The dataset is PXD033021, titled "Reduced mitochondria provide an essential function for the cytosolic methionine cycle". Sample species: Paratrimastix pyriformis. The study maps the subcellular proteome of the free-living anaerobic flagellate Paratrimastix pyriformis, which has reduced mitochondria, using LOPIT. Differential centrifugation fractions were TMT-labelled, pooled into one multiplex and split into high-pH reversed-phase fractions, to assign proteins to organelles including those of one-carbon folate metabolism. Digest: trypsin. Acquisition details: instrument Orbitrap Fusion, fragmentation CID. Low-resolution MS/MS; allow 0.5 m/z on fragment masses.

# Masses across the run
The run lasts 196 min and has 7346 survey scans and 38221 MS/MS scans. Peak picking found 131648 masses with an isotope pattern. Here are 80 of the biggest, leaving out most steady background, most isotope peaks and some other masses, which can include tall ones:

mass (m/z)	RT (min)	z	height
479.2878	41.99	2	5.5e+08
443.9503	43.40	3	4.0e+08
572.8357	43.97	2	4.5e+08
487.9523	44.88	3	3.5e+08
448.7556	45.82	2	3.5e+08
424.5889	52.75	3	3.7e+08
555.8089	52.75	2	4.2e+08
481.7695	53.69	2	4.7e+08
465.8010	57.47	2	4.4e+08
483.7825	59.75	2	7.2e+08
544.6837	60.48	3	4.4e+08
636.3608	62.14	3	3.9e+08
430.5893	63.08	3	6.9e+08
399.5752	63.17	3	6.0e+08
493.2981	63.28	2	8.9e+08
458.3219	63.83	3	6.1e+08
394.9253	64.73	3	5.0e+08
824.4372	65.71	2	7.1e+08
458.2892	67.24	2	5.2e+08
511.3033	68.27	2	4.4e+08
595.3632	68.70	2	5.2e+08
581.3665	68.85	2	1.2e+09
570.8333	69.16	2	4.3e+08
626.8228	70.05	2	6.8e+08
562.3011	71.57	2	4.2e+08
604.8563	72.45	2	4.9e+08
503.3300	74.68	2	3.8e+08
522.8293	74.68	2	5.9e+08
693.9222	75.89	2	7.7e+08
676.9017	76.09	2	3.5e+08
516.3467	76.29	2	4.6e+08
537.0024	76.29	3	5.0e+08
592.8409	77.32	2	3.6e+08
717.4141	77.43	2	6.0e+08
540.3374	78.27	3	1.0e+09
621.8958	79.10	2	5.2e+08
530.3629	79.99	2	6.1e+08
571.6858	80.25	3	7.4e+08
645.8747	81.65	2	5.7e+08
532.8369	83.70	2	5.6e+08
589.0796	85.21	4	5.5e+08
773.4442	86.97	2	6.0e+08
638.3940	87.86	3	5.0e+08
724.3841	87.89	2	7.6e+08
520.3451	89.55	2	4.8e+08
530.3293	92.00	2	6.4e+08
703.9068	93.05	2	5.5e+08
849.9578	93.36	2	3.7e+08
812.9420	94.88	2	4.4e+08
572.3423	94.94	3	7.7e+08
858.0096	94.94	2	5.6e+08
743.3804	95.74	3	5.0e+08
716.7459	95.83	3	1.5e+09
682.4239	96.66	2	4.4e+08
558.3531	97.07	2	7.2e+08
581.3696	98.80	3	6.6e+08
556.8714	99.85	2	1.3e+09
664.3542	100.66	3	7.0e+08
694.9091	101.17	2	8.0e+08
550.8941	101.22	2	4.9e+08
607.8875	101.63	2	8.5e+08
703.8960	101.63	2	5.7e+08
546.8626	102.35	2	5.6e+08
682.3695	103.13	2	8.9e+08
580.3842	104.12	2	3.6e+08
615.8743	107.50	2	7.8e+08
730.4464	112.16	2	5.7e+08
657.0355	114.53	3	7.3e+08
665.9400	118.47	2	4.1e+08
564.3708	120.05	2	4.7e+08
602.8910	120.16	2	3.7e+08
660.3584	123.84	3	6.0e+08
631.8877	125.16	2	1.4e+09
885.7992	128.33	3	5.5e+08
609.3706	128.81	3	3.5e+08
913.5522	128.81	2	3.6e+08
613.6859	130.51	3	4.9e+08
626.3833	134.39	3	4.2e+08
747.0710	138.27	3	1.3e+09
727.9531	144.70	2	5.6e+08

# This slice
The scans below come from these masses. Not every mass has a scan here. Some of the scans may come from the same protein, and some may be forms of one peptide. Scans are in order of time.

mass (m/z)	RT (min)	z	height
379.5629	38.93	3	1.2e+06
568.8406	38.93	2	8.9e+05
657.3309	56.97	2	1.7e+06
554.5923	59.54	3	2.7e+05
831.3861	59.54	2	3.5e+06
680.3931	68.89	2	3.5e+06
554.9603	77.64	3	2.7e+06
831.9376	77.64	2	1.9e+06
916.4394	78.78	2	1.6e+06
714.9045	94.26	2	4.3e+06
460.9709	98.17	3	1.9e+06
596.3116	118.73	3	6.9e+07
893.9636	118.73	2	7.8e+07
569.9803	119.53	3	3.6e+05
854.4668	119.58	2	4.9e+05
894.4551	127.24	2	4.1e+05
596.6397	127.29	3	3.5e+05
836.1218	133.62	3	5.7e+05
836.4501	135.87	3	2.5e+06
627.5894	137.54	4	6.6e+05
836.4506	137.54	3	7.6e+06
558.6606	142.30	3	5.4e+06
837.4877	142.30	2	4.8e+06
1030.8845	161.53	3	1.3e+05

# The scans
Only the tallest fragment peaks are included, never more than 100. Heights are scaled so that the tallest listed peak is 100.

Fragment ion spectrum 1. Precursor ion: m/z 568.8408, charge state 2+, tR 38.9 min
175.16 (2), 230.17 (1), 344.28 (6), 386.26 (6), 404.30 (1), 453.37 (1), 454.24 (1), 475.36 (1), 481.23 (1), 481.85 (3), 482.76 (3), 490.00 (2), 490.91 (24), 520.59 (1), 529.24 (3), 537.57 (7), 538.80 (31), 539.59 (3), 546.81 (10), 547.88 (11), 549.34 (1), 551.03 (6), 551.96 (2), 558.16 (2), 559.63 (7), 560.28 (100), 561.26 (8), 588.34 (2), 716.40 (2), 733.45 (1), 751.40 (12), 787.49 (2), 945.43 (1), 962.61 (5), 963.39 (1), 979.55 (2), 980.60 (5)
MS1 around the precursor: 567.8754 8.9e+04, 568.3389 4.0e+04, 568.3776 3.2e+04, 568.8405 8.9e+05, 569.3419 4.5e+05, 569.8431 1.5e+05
Possible peptides:
- (tmt)-RYLAATGR, probability 95%
Annotation: y1 (175.16) | b7(2+) (481.85) | b2 (549.34) | y6 (588.34) | y7 (751.40) | b7 (962.61)

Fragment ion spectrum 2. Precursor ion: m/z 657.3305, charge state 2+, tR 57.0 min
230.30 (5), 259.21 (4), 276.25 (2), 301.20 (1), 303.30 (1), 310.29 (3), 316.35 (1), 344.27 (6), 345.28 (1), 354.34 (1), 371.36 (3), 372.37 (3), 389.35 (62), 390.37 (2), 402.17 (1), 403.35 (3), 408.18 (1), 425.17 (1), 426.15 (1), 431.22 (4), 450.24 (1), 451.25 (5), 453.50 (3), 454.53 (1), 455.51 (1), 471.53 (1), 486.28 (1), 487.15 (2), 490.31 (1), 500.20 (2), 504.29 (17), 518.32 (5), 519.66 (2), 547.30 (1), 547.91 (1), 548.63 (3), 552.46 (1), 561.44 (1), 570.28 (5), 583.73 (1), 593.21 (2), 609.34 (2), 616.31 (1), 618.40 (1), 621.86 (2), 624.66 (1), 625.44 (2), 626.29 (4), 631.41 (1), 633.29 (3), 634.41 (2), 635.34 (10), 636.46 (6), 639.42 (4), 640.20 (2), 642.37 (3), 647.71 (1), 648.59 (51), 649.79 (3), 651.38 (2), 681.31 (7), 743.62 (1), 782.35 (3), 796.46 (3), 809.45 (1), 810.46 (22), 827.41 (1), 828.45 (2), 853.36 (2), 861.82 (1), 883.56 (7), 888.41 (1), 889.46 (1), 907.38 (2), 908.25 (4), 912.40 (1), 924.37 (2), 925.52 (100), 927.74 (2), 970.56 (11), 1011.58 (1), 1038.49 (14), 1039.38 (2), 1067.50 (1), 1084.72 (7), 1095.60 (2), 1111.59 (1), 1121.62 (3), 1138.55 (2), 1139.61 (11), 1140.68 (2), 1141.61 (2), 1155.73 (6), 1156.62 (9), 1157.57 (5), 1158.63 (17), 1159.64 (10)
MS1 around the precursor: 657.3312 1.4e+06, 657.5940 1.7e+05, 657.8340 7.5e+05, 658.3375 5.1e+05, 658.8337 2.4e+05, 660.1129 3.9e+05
Possible peptides:
- (tmt)-NSSYEDLTR, probability 99%
Annotation: y2-NH3 (259.21) | y2 (276.25) | b1 (344.27) | y3-H2O (371.36) | y3-NH3 (372.37) | y3 (389.35) | y3+i (390.37) | a2 (403.35) | b2 (431.22) | y4 (504.29) | b3 (518.32) | y5 (633.29) | parent-H2O(2+) (648.59) | b4 (681.31) | y6 (796.46) | b5 (810.46) | y7 (883.56) | b6-H2O (907.38) | b6 (925.52) | y8 (970.56) | b7 (1038.49) | b7+i (1039.38) | b8-H2O (1121.62) | b8 (1139.61) | b8+i (1140.68)

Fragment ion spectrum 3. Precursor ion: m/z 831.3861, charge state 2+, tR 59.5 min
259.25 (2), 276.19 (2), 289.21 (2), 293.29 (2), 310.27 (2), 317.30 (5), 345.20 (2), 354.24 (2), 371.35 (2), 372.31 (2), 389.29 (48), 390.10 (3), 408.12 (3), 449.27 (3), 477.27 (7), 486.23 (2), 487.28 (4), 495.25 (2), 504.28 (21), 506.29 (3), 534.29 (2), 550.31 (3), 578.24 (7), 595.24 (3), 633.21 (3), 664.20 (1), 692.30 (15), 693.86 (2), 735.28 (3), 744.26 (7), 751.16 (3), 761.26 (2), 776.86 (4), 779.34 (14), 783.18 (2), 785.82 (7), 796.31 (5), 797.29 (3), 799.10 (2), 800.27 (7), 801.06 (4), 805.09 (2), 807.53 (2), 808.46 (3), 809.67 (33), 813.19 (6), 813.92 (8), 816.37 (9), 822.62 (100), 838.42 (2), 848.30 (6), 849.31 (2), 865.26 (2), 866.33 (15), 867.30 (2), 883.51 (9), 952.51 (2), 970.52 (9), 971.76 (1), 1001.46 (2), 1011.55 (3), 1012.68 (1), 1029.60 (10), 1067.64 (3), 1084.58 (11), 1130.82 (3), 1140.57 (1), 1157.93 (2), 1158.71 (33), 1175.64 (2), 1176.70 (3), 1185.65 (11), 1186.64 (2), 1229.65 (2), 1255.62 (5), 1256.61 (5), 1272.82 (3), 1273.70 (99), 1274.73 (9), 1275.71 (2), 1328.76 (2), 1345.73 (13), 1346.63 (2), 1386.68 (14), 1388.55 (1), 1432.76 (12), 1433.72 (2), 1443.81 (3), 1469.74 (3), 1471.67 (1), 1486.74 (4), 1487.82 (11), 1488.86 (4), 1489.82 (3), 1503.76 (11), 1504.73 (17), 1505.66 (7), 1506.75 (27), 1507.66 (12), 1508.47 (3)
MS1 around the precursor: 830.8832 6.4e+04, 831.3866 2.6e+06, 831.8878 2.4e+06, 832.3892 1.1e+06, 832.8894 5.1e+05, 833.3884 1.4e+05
Relative to scan 2, this peptide measures about 348.11 Da heavier. The peaks in common include that scan's y3, y4, y5, y7 and y8. Shifted by that mass: scan 2's b1 to 692.30 (b4 here), b2 to 779.34 (b5 here), b3 to 866.33 (b6 here), b4 to 1029.60 (b7 here), b5 to 1158.71 (b8 here).
Possible peptides:
- (tmt)-SC(cam)TNSSYEDLTR, probability 99%
Annotation: y2-NH3 (259.25) | b1 (317.30) | y3-NH3 (372.31) | y3 (389.29) | y3+i (390.10) | a2 (449.27) | b2 (477.27) | y4-NH3 (487.28) | y4 (504.28) | a3 (550.31) | b3 (578.24) | y5 (633.21) | b4 (692.30) | b5 (779.34) | parent-H2O(2+) (822.62) | b6 (866.33) | b6+i (867.30) | y7 (883.51) | y8 (970.52) | b7-H2O (1011.55) | b7-H2O+i (1012.68) | b7 (1029.60) | y9-NH3 (1067.64) | y9 (1084.58) | b8 (1158.71) | y10 (1185.65) | y10+i (1186.64) | b9-H2O (1255.62) | b9-NH3 (1256.61) | b9 (1273.70) | b9+i (1274.73) | y11-NH3 (1328.76) | y11 (1345.73) | y11+i (1346.63) | b10 (1386.68) | b11-H2O (1469.74) | b11 (1487.82) | b11+i (1488.86)

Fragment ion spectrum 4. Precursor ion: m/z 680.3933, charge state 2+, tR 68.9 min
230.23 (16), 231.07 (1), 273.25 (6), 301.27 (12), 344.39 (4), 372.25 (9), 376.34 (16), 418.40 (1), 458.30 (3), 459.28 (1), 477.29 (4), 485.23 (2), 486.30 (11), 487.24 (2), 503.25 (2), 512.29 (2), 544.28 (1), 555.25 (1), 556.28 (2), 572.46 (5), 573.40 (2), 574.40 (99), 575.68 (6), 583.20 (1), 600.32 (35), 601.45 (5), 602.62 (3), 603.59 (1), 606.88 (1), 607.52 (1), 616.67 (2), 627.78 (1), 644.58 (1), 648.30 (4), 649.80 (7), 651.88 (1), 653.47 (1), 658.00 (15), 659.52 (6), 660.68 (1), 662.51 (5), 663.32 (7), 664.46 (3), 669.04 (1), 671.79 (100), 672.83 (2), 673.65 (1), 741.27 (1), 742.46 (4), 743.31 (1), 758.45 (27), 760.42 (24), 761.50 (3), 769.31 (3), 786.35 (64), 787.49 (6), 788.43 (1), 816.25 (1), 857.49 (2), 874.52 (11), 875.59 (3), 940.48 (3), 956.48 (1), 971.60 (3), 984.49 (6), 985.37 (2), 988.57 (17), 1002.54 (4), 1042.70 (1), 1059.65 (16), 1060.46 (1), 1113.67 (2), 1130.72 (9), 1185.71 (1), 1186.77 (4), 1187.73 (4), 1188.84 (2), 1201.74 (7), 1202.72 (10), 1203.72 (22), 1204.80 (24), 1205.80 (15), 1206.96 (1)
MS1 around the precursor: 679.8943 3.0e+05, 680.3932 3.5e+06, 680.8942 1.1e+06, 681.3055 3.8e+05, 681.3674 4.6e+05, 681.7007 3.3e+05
Possible peptides:
- (tmt)-AANNWPTK(tmt), probability 99%
Annotation: a1 (273.25) | b1 (301.27) | a2 (344.39) | b2 (372.25) | y1 (376.34) | a3 (458.30) | y2 (477.29) | b3 (486.30) | b3+i (487.24) | y3 (574.40) | b4 (600.32) | b4+i (601.45) | parent-H2O(2+) (671.79) | y4-H2O (742.46) | y4-H2O+i (743.31) | a5 (758.45) | y4 (760.42) | y4+i (761.50) | b5-NH3 (769.31) | b5 (786.35) | b5+i (787.49) | y5-NH3 (857.49) | y5 (874.52) | y5+i (875.59) | y6-NH3 (971.60) | b7 (984.49) | b7+i (985.37) | y6 (988.57) | y7 (1059.65) | y7+i (1060.46)

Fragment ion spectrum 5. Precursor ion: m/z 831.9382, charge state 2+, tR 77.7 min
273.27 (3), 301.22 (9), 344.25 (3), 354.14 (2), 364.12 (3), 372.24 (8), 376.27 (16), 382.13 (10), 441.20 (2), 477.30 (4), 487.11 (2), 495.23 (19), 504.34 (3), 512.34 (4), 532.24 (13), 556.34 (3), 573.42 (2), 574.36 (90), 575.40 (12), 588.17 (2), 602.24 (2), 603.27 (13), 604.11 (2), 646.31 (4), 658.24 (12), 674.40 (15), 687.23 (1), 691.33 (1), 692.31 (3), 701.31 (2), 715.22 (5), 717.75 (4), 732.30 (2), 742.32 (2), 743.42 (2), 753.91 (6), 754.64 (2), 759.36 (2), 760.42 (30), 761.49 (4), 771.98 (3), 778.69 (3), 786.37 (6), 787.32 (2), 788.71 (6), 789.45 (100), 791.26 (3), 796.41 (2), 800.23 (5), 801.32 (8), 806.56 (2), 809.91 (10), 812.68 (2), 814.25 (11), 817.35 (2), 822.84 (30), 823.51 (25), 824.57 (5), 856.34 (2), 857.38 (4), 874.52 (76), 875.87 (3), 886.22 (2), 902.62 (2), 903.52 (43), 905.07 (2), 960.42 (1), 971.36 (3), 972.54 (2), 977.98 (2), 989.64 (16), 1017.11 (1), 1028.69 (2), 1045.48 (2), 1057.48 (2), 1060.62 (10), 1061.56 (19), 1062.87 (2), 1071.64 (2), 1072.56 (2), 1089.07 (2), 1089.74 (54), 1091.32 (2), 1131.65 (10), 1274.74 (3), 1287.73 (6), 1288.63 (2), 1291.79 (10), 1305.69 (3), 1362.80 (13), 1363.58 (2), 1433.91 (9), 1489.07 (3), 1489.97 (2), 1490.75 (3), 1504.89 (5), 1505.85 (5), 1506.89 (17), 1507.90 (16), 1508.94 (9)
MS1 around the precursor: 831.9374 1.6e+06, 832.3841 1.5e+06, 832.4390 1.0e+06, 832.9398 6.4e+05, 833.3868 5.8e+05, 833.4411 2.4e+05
Compared with scan 4, this peptide measures about 303.09 Da heavier. The peaks in common include that scan's b1, b2, y1, y2, y3, y4 and y5. Moved by the same mass: scan 4's b3 to 789.45 (b6 here), b4 to 903.52 (b7 here), b5 to 1089.74 (b8 here), b7 to 1287.73 (b10 here), y6 to 1291.79 (y9 here).
Possible peptides:
- (tmt)-AAC(cam)AAN(deam)NWPTK(tmt), probability 98%
Annotation: a1 (273.27) | b1 (301.22) | a2 (344.25) | b2-H2O (354.14) | b2 (372.24) | y1 (376.27) | y2 (477.30) | y6(2+) (495.23) | a3 (504.34) | b3 (532.24) | y3-H2O (556.34) | y3 (574.36) | b4 (603.27) | b4+i (604.11) | b5 (674.40) | y4-NH3 (743.42) | y4 (760.42) | b6 (789.45) | parent-H2O(2+) (822.84) | y5 (874.52) | b7 (903.52) | y6 (989.64) | y7 (1060.62) | a8 (1061.56) | b8 (1089.74) | y8 (1131.65) | y9-NH3 (1274.74) | b10 (1287.73) | b10+i (1288.63) | y9 (1291.79) | y10 (1362.80)

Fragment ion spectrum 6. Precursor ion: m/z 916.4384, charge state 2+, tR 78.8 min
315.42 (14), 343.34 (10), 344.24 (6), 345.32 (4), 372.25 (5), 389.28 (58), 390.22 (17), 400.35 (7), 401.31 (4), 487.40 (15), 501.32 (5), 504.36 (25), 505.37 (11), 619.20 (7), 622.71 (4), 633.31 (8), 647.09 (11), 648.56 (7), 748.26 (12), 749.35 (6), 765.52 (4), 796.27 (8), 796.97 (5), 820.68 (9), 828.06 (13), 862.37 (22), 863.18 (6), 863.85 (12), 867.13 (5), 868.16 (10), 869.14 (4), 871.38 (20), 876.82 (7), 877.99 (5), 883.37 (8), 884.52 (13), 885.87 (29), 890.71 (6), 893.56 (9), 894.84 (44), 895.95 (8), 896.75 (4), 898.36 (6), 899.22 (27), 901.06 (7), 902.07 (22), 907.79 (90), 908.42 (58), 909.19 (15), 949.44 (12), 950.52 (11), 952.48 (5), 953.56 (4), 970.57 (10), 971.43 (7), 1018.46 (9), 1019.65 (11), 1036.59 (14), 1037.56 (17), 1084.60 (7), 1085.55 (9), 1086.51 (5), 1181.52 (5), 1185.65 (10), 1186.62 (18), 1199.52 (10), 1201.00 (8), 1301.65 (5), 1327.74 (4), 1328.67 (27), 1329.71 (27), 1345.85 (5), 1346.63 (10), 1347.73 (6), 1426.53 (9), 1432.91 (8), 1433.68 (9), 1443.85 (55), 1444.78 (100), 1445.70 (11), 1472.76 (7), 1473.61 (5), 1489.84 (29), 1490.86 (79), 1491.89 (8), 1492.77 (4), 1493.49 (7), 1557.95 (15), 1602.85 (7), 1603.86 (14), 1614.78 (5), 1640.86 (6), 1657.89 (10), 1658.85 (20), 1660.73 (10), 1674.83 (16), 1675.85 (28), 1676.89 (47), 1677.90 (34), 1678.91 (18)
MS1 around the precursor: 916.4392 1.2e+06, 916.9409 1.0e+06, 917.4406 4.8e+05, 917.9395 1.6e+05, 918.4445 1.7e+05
Compared with scan 3, this peptide measures about 170.10 Da heavier. The peaks in common include that scan's y3, y4, y5, y7, y8, y9 and y10. Moved by the same mass: that scan's b1 to 487.40 (b3 here), b3 to 748.26 (b5 here), b4 to 862.37 (b6 here), b5 to 949.44 (b7 here), b6 to 1036.59 (b8 here).
Possible peptides:
- (tmt)-IGSC(cam)TNSSYEDLTR, probability 99%
Annotation: a1 (315.42) | b1 (343.34) | y3 (389.28) | y3+i (390.22) | b2 (400.35) | b3 (487.40) | y4 (504.36) | y4+i (505.37) | y5 (633.31) | b5 (748.26) | b5+i (749.35) | y6 (796.27) | b6 (862.37) | b6+i (863.18) | y7 (883.37) | parent-H2O(2+) (907.79) | parent-NH3(2+) (908.42) | b7 (949.44) | y8-H2O (952.48) | y8 (970.57) | y8+i (971.43) | b8-H2O (1018.46) | b8-NH3 (1019.65) | b8 (1036.59) | y9 (1084.60) | b9-H2O (1181.52) | y10 (1185.65) | b9 (1199.52) | y11-H2O (1327.74) | b10 (1328.67) | b10+i (1329.71) | b11-NH3 (1426.53) | b11 (1443.85) | y13-NH3 (1472.76) | y13-NH3+i (1473.61) | y13 (1489.84) | b13-NH3 (1640.86) | b13 (1657.89)

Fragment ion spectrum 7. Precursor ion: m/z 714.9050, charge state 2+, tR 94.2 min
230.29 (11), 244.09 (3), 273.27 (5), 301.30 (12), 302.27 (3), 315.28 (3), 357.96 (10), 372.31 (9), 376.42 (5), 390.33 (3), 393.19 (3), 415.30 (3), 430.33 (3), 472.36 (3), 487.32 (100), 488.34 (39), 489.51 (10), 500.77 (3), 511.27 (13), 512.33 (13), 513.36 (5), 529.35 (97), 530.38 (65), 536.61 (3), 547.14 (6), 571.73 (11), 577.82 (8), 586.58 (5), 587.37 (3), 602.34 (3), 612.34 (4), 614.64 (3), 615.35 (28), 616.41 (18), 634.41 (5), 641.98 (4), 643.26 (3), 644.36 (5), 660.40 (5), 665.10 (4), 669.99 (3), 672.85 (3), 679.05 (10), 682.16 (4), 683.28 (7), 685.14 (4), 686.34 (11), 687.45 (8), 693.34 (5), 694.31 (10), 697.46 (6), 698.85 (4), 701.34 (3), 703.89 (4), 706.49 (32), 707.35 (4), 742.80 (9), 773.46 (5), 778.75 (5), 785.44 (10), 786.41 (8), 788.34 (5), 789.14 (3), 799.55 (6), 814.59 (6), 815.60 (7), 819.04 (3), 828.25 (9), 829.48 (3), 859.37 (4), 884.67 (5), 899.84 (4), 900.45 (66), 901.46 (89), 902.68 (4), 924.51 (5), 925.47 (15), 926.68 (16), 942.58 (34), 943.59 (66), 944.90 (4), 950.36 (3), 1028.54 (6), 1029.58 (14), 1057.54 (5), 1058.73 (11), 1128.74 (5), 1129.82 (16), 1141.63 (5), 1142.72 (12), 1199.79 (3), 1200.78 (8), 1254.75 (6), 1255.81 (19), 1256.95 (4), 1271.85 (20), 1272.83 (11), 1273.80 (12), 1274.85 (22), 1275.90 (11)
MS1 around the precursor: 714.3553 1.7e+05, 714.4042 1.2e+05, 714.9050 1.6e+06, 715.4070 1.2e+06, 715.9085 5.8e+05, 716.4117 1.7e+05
Possible peptides:
- (tmt)-AADQVADQLLR, probability 99%
Annotation: a1 (273.27) | b1 (301.30) | b2 (372.31) | b3 (487.32) | b3+i (488.34) | y4-H2O (511.27) | y4-NH3 (512.33) | y4-NH3+i (513.36) | y4 (529.35) | b4 (615.35) | y5 (644.36) | b6 (785.44) | y7 (814.59) | b7 (900.45) | y8-H2O (924.51) | y8-NH3 (925.47) | y8 (942.58) | b8 (1028.54) | y9 (1057.54) | b9 (1141.63) | b10 (1254.75)

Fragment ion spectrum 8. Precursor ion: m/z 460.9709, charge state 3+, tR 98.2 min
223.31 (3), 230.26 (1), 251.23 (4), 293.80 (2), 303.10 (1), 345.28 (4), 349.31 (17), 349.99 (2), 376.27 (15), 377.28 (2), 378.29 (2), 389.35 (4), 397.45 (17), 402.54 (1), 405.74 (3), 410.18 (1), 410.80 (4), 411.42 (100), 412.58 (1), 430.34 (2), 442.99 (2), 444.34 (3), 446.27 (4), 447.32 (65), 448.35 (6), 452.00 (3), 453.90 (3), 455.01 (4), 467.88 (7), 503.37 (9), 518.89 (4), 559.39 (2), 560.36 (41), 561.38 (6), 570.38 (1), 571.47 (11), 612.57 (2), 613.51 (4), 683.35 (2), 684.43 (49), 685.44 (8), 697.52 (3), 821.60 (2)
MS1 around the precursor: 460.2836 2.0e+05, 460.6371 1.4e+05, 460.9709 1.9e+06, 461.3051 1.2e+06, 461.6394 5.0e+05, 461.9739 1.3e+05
Possible peptides:
- (tmt)-DLILHLAK(tmt), probability 99%
Annotation: b1 (345.28) | y4(2+) (349.31) | y1 (376.27) | y1+i (377.28) | y5-NH3(2+) (397.45) | y5(2+) (405.74) | b5(2+) (411.42) | y2 (447.32) | y2+i (448.35) | b6(2+) (467.88) | b7(2+) (503.37) | y7(2+) (518.89) | y3 (560.36) | y3+i (561.38) | b3 (571.47) | b4 (684.43) | b4+i (685.44) | y4 (697.52) | b5 (821.60)

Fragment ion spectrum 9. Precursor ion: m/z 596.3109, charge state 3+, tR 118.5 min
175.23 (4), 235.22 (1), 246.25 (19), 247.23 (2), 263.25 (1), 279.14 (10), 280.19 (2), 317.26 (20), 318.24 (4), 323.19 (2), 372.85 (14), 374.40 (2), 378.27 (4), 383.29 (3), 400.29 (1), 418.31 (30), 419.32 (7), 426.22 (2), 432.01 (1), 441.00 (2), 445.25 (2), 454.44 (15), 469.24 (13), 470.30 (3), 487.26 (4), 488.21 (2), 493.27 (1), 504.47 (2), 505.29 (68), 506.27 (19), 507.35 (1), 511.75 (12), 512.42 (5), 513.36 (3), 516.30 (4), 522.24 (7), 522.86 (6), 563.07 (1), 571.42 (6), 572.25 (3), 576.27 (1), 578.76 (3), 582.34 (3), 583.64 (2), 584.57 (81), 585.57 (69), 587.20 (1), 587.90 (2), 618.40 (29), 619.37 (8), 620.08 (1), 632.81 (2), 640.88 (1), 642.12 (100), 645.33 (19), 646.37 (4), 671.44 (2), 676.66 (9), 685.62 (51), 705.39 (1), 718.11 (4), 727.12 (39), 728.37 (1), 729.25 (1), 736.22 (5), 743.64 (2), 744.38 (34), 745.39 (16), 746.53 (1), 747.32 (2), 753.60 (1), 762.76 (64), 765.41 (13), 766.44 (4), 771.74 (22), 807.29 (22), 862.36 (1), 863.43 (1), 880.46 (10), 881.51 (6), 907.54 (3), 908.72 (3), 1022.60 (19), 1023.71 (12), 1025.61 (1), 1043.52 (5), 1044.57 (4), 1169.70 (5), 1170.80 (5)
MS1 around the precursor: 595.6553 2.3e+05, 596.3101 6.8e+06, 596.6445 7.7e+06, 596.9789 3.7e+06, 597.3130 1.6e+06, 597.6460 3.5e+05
Possible peptides:
- (tmt)-TNAEVYDFLSTAAR, probability 99%
Annotation: y1 (175.23) | y2 (246.25) | y3 (317.26) | b5(2+) (372.85) | y7(2+) (383.29) | y4 (418.31) | y4+i (419.32) | y8(2+) (441.00) | b2 (445.25) | b6(2+) (454.44) | y5-H2O (487.26) | y5 (505.29) | y5+i (506.27) | b7(2+) (511.75) | b3 (516.30) | y9(2+) (522.24) | y6 (618.40) | y6+i (619.37) | b9-H2O(2+) (632.81) | b9(2+) (642.12) | b4 (645.33) | b4+i (646.37) | b10-H2O(2+) (676.66) | b10(2+) (685.62) | b11-H2O(2+) (727.12) | b5 (744.38) | b5+i (745.39) | y7 (765.41) | y7+i (766.44) | b12(2+) (771.74) | b13(2+) (807.29) | y8 (880.46) | y8+i (881.51) | b6 (907.54) | b7 (1022.60) | b7+i (1023.71) | y9 (1043.52) | b8 (1169.70) | b8+i (1170.80)

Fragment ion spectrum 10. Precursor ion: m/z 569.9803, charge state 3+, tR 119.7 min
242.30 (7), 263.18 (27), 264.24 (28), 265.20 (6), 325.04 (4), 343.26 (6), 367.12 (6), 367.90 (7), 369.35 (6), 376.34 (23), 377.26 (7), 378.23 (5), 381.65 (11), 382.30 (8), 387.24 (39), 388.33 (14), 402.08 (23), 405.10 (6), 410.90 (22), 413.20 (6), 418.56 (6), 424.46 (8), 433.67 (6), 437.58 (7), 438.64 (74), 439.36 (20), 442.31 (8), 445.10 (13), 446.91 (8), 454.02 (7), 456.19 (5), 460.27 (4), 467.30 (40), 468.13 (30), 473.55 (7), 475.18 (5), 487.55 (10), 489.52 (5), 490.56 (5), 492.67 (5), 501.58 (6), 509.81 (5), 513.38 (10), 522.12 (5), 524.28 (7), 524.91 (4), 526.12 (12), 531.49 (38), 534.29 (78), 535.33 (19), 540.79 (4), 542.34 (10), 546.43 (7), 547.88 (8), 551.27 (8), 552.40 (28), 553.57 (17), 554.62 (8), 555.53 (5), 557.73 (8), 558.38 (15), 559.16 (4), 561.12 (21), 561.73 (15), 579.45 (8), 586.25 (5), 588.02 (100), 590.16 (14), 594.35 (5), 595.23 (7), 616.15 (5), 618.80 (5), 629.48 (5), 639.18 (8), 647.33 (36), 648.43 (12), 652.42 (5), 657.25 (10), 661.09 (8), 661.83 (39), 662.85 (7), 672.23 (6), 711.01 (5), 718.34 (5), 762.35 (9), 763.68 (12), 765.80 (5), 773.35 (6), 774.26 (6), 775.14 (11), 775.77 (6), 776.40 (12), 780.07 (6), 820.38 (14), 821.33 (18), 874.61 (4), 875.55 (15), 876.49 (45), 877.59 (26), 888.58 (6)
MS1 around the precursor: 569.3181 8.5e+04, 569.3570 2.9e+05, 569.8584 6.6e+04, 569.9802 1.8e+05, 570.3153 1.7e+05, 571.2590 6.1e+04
Possible peptides:
- (tmt)-TAPGTYLQLFPDR, probability 99%
Annotation: y3 (387.24) | b6(2+) (410.90) | y7(2+) (445.10) | b7(2+) (467.30) | b8(2+) (531.49) | y4 (534.29) | y4+i (535.33) | b9(2+) (588.02) | y5 (647.33) | y5+i (648.43) | b5 (657.25) | b10(2+) (661.83) | b6 (820.38) | y7 (888.58)

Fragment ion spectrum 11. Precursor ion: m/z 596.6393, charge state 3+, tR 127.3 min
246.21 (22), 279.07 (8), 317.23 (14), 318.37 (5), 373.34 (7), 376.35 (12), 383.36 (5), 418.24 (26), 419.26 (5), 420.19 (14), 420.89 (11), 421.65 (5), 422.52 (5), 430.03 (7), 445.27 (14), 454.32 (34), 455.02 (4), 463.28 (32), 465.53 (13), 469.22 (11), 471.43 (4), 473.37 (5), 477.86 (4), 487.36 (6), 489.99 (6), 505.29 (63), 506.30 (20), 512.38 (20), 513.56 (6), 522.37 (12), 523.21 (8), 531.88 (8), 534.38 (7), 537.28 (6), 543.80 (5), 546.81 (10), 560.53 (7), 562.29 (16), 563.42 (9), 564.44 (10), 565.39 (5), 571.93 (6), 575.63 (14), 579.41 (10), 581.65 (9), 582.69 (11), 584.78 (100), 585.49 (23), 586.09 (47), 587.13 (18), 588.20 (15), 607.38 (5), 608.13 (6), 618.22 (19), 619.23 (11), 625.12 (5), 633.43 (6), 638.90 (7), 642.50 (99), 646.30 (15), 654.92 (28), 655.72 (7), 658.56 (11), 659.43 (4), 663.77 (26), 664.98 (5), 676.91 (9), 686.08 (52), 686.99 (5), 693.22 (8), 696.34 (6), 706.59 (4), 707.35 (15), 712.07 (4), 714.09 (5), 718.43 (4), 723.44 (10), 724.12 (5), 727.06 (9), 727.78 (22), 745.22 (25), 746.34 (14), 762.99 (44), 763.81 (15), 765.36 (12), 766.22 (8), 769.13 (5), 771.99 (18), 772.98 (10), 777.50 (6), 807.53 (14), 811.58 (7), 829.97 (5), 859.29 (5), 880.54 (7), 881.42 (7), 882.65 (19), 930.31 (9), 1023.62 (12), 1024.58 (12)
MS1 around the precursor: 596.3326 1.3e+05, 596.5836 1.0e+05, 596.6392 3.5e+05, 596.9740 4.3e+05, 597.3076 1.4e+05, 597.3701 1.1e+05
Relative to scan 9, this peptide measures about 0.99 Da heavier. Recurring here: scan 9's b13(2+), y2, y3, y4, y5, y7, y7(2+) and y9(2+).
Possible peptides:
- (tmt)-TN(deam)AEVYDFLSTAAR, probability 85%
Annotation: y2 (246.21) | y3 (317.23) | y7(2+) (383.36) | y4 (418.24) | y4+i (419.26) | y5 (505.29) | y5+i (506.30) | b7(2+) (512.38) | y9(2+) (522.37) | y10(2+) (571.93) | b8(2+) (586.09) | y6 or a4 (618.22) | b9(2+) (642.50) | b4 (646.30) | b10-H2O(2+) (676.91) | b10(2+) (686.08) | b12-H2O(2+) (762.99) | y7 (765.36) | y7+i (766.22) | b12(2+) (771.99) | b13(2+) (807.53) | b7 (1023.62)

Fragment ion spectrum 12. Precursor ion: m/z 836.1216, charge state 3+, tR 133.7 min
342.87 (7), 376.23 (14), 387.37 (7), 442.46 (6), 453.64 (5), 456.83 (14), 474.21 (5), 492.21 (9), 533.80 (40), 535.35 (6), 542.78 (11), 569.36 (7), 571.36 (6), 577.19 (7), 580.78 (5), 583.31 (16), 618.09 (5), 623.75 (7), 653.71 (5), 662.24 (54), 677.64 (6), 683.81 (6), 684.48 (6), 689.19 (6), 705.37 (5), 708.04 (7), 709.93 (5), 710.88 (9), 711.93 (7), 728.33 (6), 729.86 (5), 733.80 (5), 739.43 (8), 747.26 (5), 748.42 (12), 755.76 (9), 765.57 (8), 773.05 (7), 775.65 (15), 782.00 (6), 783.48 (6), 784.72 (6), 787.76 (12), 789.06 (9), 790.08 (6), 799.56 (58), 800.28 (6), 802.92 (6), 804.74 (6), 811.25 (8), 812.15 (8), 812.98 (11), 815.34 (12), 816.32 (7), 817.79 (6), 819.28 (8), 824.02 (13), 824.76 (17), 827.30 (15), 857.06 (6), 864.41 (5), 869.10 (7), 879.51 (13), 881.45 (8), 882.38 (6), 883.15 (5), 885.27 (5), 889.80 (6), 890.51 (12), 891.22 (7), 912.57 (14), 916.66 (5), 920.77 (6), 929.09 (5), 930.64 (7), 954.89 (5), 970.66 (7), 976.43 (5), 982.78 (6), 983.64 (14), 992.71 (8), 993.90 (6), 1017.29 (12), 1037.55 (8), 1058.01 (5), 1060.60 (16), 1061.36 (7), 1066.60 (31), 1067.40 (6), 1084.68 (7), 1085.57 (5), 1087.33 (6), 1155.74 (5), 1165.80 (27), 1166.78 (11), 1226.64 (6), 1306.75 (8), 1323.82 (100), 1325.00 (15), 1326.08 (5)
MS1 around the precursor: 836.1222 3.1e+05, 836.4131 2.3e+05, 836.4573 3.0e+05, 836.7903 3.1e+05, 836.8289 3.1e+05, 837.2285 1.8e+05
Possible peptides:
- (tmt)-VIELDLATVPAYLNGPHSPDR, probability 99%
Annotation: b2 (442.46) | b6(2+) (456.83) | y4 (474.21) | b3 (571.36) | y12(2+) (662.24) | b4 (684.48) | y7-NH3 (748.42) | y7 (765.57) | y15-H2O(2+) (789.06) | b5 (799.56) | y8 (879.51) | b7 (983.64) | b17(2+) (1017.29) | b18(2+) (1060.60) | b8 (1084.68) | b8+i (1085.57) | b9-H2O (1165.80) | y11 (1226.64) | y12 (1323.82) | y12+i (1325.00)

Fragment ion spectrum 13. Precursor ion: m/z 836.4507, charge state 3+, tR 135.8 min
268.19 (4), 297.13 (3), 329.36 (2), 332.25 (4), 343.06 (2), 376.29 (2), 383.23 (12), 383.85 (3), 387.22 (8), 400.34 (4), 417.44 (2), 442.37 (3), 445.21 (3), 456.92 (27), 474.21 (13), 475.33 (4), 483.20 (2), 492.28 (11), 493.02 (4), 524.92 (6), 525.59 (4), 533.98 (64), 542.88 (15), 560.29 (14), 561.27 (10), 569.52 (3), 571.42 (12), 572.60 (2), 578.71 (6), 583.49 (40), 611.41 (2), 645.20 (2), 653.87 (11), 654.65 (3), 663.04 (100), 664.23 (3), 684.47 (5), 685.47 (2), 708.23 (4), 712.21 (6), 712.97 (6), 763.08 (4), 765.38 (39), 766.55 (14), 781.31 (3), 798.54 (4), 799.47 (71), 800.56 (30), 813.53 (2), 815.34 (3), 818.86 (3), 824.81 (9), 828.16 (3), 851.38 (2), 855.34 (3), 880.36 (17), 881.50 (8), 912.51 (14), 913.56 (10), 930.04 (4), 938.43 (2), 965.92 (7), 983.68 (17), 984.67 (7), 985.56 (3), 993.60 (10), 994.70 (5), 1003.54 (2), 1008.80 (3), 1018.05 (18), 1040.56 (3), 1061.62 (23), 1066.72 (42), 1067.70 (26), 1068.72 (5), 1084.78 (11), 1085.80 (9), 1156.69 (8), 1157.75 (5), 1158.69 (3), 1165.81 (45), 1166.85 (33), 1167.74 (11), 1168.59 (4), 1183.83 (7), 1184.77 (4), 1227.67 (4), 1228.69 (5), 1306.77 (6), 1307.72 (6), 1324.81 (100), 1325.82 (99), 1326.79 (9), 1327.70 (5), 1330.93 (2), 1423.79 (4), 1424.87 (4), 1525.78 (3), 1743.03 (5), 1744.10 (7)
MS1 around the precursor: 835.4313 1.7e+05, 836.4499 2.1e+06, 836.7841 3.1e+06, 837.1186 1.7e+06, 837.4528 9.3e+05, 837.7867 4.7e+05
Relative to scan 12, the neutral mass is about 0.99 Da heavier. Recurring here: scan 12's b3, b4, b5, b6(2+), b7, b8, y4 and y7.
Possible peptides:
- (tmt)-VIELDLATVPAYLN(deam)GPHSPDR, probability 99%
Annotation: b1 (329.36) | y7(2+) (383.23) | y3 (387.22) | b2 (442.37) | b6(2+) (456.92) | y4 (474.21) | y4+i (475.33) | b7(2+) (492.28) | b8(2+) (542.88) | b3 (571.42) | b3+i (572.60) | y10(2+) (578.71) | y5 (611.41) | y12-H2O(2+) (653.87) | y12(2+) (663.04) | b4 (684.47) | b4+i (685.47) | y14(2+) (763.08) | y7 (765.38) | y7+i (766.55) | y15(2+) (798.54) | b5 (799.47) | b5+i (800.56) | y8 (880.36) | y8+i (881.50) | b6 or y17(2+) (912.51) | b7 (983.68) | b7+i (984.67) | y9 (993.60) | y9+i (994.70) | b17(2+) (1018.05) | b8-H2O (1066.72) | b8-H2O+i (1067.70) | b8 (1084.78) | b8+i (1085.80) | y10 (1156.69) | y10+i (1157.75) | b9 (1183.83) | b9+i (1184.77) | y11 (1227.67) | y12 (1324.81) | y12+i (1325.82) | y13 (1423.79) | y13+i (1424.87) | b14 (1743.03)

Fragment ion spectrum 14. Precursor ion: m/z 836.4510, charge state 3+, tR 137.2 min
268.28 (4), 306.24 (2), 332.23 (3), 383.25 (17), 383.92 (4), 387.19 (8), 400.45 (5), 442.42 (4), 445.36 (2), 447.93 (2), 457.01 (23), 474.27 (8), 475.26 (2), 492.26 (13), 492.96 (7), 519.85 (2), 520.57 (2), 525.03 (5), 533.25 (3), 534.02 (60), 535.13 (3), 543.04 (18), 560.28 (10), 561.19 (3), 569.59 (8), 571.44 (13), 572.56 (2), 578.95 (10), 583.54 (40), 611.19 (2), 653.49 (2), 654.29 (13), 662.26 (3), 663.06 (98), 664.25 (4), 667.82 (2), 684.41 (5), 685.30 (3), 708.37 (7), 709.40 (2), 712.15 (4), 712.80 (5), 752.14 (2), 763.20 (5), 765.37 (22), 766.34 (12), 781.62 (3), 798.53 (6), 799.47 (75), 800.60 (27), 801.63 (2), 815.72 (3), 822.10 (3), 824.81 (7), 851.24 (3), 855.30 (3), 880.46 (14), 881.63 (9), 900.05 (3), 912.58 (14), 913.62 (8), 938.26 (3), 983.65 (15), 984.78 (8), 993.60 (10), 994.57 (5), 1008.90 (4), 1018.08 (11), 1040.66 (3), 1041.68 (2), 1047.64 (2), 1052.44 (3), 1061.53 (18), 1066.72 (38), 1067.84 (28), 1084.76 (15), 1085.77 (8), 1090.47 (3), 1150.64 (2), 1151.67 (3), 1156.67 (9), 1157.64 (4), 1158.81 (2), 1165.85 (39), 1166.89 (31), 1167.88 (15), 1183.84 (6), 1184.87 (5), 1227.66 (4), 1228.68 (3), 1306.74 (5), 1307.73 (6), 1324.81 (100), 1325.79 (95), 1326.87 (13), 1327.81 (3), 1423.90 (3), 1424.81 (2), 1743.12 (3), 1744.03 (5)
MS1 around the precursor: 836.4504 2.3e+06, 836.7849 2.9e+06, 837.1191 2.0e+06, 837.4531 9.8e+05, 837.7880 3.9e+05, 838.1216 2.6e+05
Same precursor as scan 13. Shared peaks include that scan's y9, y10, y10(2+), y11, y12, y12(2+), y13 and y15(2+).
Possible peptides:
- (tmt)-VIELDLATVPAYLN(deam)GPHSPDR, probability 98%
Annotation: y5(2+) (306.24) | y7(2+) (383.25) | y3 (387.19) | b2 (442.42) | b6(2+) (457.01) | y4 (474.27) | y4+i (475.26) | b7(2+) (492.26) | b8(2+) (543.04) | b3 (571.44) | b3+i (572.56) | y10(2+) (578.95) | y12(2+) (663.06) | b4 (684.41) | b4+i (685.30) | y6 (708.37) | y6+i (709.40) | y7 (765.37) | y7+i (766.34) | b5-H2O (781.62) | y15(2+) (798.53) | b5 (799.47) | b5+i (800.60) | y8 (880.46) | y8+i (881.63) | b6 or y17(2+) (912.58) | b7 (983.65) | b7+i (984.78) | y9 (993.60) | y9+i (994.57) | b18(2+) (1061.53) | b8-H2O (1066.72) | b8-H2O+i (1067.84) | b8 (1084.76) | b8+i (1085.77) | y10 (1156.67) | y10+i (1157.64) | b9-H2O (1165.85) | b9-H2O+i (1166.89) | b9 (1183.84) | b9+i (1184.87) | y11 (1227.66) | y11+i (1228.68) | y12 (1324.81) | y12+i (1325.79) | y13 (1423.90) | y13+i (1424.81) | b14 (1743.12)

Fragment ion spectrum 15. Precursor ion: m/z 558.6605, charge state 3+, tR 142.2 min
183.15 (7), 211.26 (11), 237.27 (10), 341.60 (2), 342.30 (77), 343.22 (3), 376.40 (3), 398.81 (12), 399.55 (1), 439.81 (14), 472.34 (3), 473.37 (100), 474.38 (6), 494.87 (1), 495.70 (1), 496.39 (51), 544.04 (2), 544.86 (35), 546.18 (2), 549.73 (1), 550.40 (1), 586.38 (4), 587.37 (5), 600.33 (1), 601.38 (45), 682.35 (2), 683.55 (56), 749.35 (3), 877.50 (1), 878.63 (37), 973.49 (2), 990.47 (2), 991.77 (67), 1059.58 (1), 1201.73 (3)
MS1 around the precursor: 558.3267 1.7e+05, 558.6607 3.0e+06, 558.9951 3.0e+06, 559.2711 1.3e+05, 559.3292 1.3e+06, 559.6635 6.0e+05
Possible peptides:
- (tmt)-GFEWELPLPK(tmt), probability 99%
Annotation: y2(2+) (237.27) | y4(2+) (342.30) | y1 (376.40) | y5(2+) (398.81) | b5(2+) (439.81) | y2 (473.37) | y2+i (474.38) | b6(2+) (496.39) | b7(2+) (544.86) | y3 (586.38) | b8(2+) (601.38) | y4 (683.55) | b4 (749.35) | b5 (878.63) | b6 (991.77) | b8 (1201.73)

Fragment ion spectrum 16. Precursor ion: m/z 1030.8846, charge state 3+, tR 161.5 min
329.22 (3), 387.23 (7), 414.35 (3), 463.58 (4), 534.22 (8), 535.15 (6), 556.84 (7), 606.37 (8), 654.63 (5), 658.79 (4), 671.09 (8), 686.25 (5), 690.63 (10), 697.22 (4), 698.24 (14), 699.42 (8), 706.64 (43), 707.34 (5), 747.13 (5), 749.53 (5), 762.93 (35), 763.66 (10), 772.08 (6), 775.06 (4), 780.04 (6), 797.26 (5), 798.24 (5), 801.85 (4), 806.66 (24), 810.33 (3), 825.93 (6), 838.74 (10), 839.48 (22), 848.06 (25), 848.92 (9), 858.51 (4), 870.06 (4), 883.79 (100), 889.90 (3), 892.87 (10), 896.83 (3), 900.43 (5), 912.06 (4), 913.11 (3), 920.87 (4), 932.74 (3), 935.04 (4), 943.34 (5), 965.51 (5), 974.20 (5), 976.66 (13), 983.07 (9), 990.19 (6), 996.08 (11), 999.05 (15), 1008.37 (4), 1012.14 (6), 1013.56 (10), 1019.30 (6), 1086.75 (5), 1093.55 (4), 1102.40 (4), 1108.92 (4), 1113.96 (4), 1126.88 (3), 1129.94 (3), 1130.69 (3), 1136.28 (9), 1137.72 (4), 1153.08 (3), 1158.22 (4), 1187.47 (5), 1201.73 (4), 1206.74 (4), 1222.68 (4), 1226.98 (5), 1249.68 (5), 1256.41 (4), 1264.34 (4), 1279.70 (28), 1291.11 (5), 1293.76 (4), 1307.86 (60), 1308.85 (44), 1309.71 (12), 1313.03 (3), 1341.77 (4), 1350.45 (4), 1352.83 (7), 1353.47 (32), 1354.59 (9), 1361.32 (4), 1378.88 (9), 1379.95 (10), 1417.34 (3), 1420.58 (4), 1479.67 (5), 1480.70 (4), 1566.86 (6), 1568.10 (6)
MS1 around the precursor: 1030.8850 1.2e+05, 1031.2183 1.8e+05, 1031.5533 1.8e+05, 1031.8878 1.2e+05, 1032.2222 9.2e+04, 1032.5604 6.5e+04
Compared with scan 10, this peptide measures about 1382.71 Da heavier. Recurring here: that scan's y3 and y4. Moved by the same mass, divided by the ion's charge: that scan's b7(2+) to 1158.22 (b20(2+) here), b10(2+) to 1352.83 (b23(2+) here).
Possible peptides:
- (tmt)-VLFTHVADVEALSTAPGTYLQ(deam)LFPDR, probability 90%
Annotation: y3 (387.23) | y4 (534.22) | b4 (690.63) | b11(2+) (706.64) | b12(2+) (762.93) | b13(2+) (806.66) | b14-H2O(2+) (848.06) | b15-H2O(2+) (883.79) | b15(2+) (892.87) | y18(2+) (990.19) | b20(2+) (1158.22) | y11 (1307.86) | y11+i (1308.85) | b23(2+) (1352.83) | y12 (1378.88) | y12+i (1379.95) | y14 (1566.86)

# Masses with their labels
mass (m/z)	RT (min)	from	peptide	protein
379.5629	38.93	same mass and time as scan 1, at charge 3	(tmt)-RYLAATGR	Aconitate hydratase, mitochondrial (A0ABQ8UQ67)
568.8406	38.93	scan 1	(tmt)-RYLAATGR	Aconitate hydratase, mitochondrial (A0ABQ8UQ67)
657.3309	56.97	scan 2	(tmt)-NSSYEDLTR	Aconitate hydratase, mitochondrial (A0ABQ8UQ67)
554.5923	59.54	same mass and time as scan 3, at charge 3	(tmt)-SC(cam)TNSSYEDLTR	Aconitate hydratase, mitochondrial (A0ABQ8UQ67)
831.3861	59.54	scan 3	(tmt)-SC(cam)TNSSYEDLTR	Aconitate hydratase, mitochondrial (A0ABQ8UQ67)
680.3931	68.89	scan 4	(tmt)-AANNWPTK(tmt)	Aconitate hydratase, mitochondrial (A0ABQ8UQ67)
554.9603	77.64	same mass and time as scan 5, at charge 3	(tmt)-AAC(cam)AAN(deam)NWPTK(tmt)	Aconitate hydratase, mitochondrial (A0ABQ8UQ67)
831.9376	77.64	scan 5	(tmt)-AAC(cam)AAN(deam)NWPTK(tmt)	Aconitate hydratase, mitochondrial (A0ABQ8UQ67)
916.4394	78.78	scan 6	(tmt)-IGSC(cam)TNSSYEDLTR	Aconitate hydratase, mitochondrial (A0ABQ8UQ67)
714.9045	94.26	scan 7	(tmt)-AADQVADQLLR	Aconitate hydratase, mitochondrial (A0ABQ8UQ67)
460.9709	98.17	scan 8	(tmt)-DLILHLAK(tmt)	Aconitate hydratase, mitochondrial (A0ABQ8UQ67)
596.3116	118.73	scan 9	(tmt)-TNAEVYDFLSTAAR	Aconitate hydratase, mitochondrial (A0ABQ8UQ67)
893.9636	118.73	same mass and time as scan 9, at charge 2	(tmt)-TNAEVYDFLSTAAR	Aconitate hydratase, mitochondrial (A0ABQ8UQ67)
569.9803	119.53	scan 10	(tmt)-TAPGTYLQLFPDR	Aconitate hydratase, mitochondrial (A0ABQ8UQ67)
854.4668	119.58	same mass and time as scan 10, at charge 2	(tmt)-TAPGTYLQLFPDR	Aconitate hydratase, mitochondrial (A0ABQ8UQ67)
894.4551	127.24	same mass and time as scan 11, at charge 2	(tmt)-TN(deam)AEVYDFLSTAAR	Aconitate hydratase, mitochondrial (A0ABQ8UQ67)
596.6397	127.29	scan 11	(tmt)-TN(deam)AEVYDFLSTAAR	Aconitate hydratase, mitochondrial (A0ABQ8UQ67)
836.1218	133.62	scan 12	(tmt)-VIELDLATVPAYLNGPHSPDR	Aconitate hydratase, mitochondrial (A0ABQ8UQ67)
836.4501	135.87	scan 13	(tmt)-VIELDLATVPAYLN(deam)GPHSPDR	Aconitate hydratase, mitochondrial (A0ABQ8UQ67)
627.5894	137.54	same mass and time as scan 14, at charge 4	(tmt)-VIELDLATVPAYLN(deam)GPHSPDR	Aconitate hydratase, mitochondrial (A0ABQ8UQ67)
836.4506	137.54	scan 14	(tmt)-VIELDLATVPAYLN(deam)GPHSPDR	Aconitate hydratase, mitochondrial (A0ABQ8UQ67)
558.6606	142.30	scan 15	(tmt)-GFEWELPLPK(tmt)	Aconitate hydratase, mitochondrial (A0ABQ8UQ67)
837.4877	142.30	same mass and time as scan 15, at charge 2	(tmt)-GFEWELPLPK(tmt)	Aconitate hydratase, mitochondrial (A0ABQ8UQ67)
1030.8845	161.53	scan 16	(tmt)-VLFTHVADVEALSTAPGTYLQ(deam)LFPDR	Aconitate hydratase, mitochondrial (A0ABQ8UQ67)

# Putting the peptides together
- Scans 1, 2, 3, 4, 5, 6, 7, 8, 9, 10, 11, 12, 13, 14, 15 and 16: 13 peptides of Aconitate hydratase, mitochondrial (PAPYR_5378, A0ABQ8UQ67). These scans cover residues 45-70, 121-134, 197-206, 224-231, 283-290, 296-306, 316-336, 345-355 and 361-374 of its 780 residues.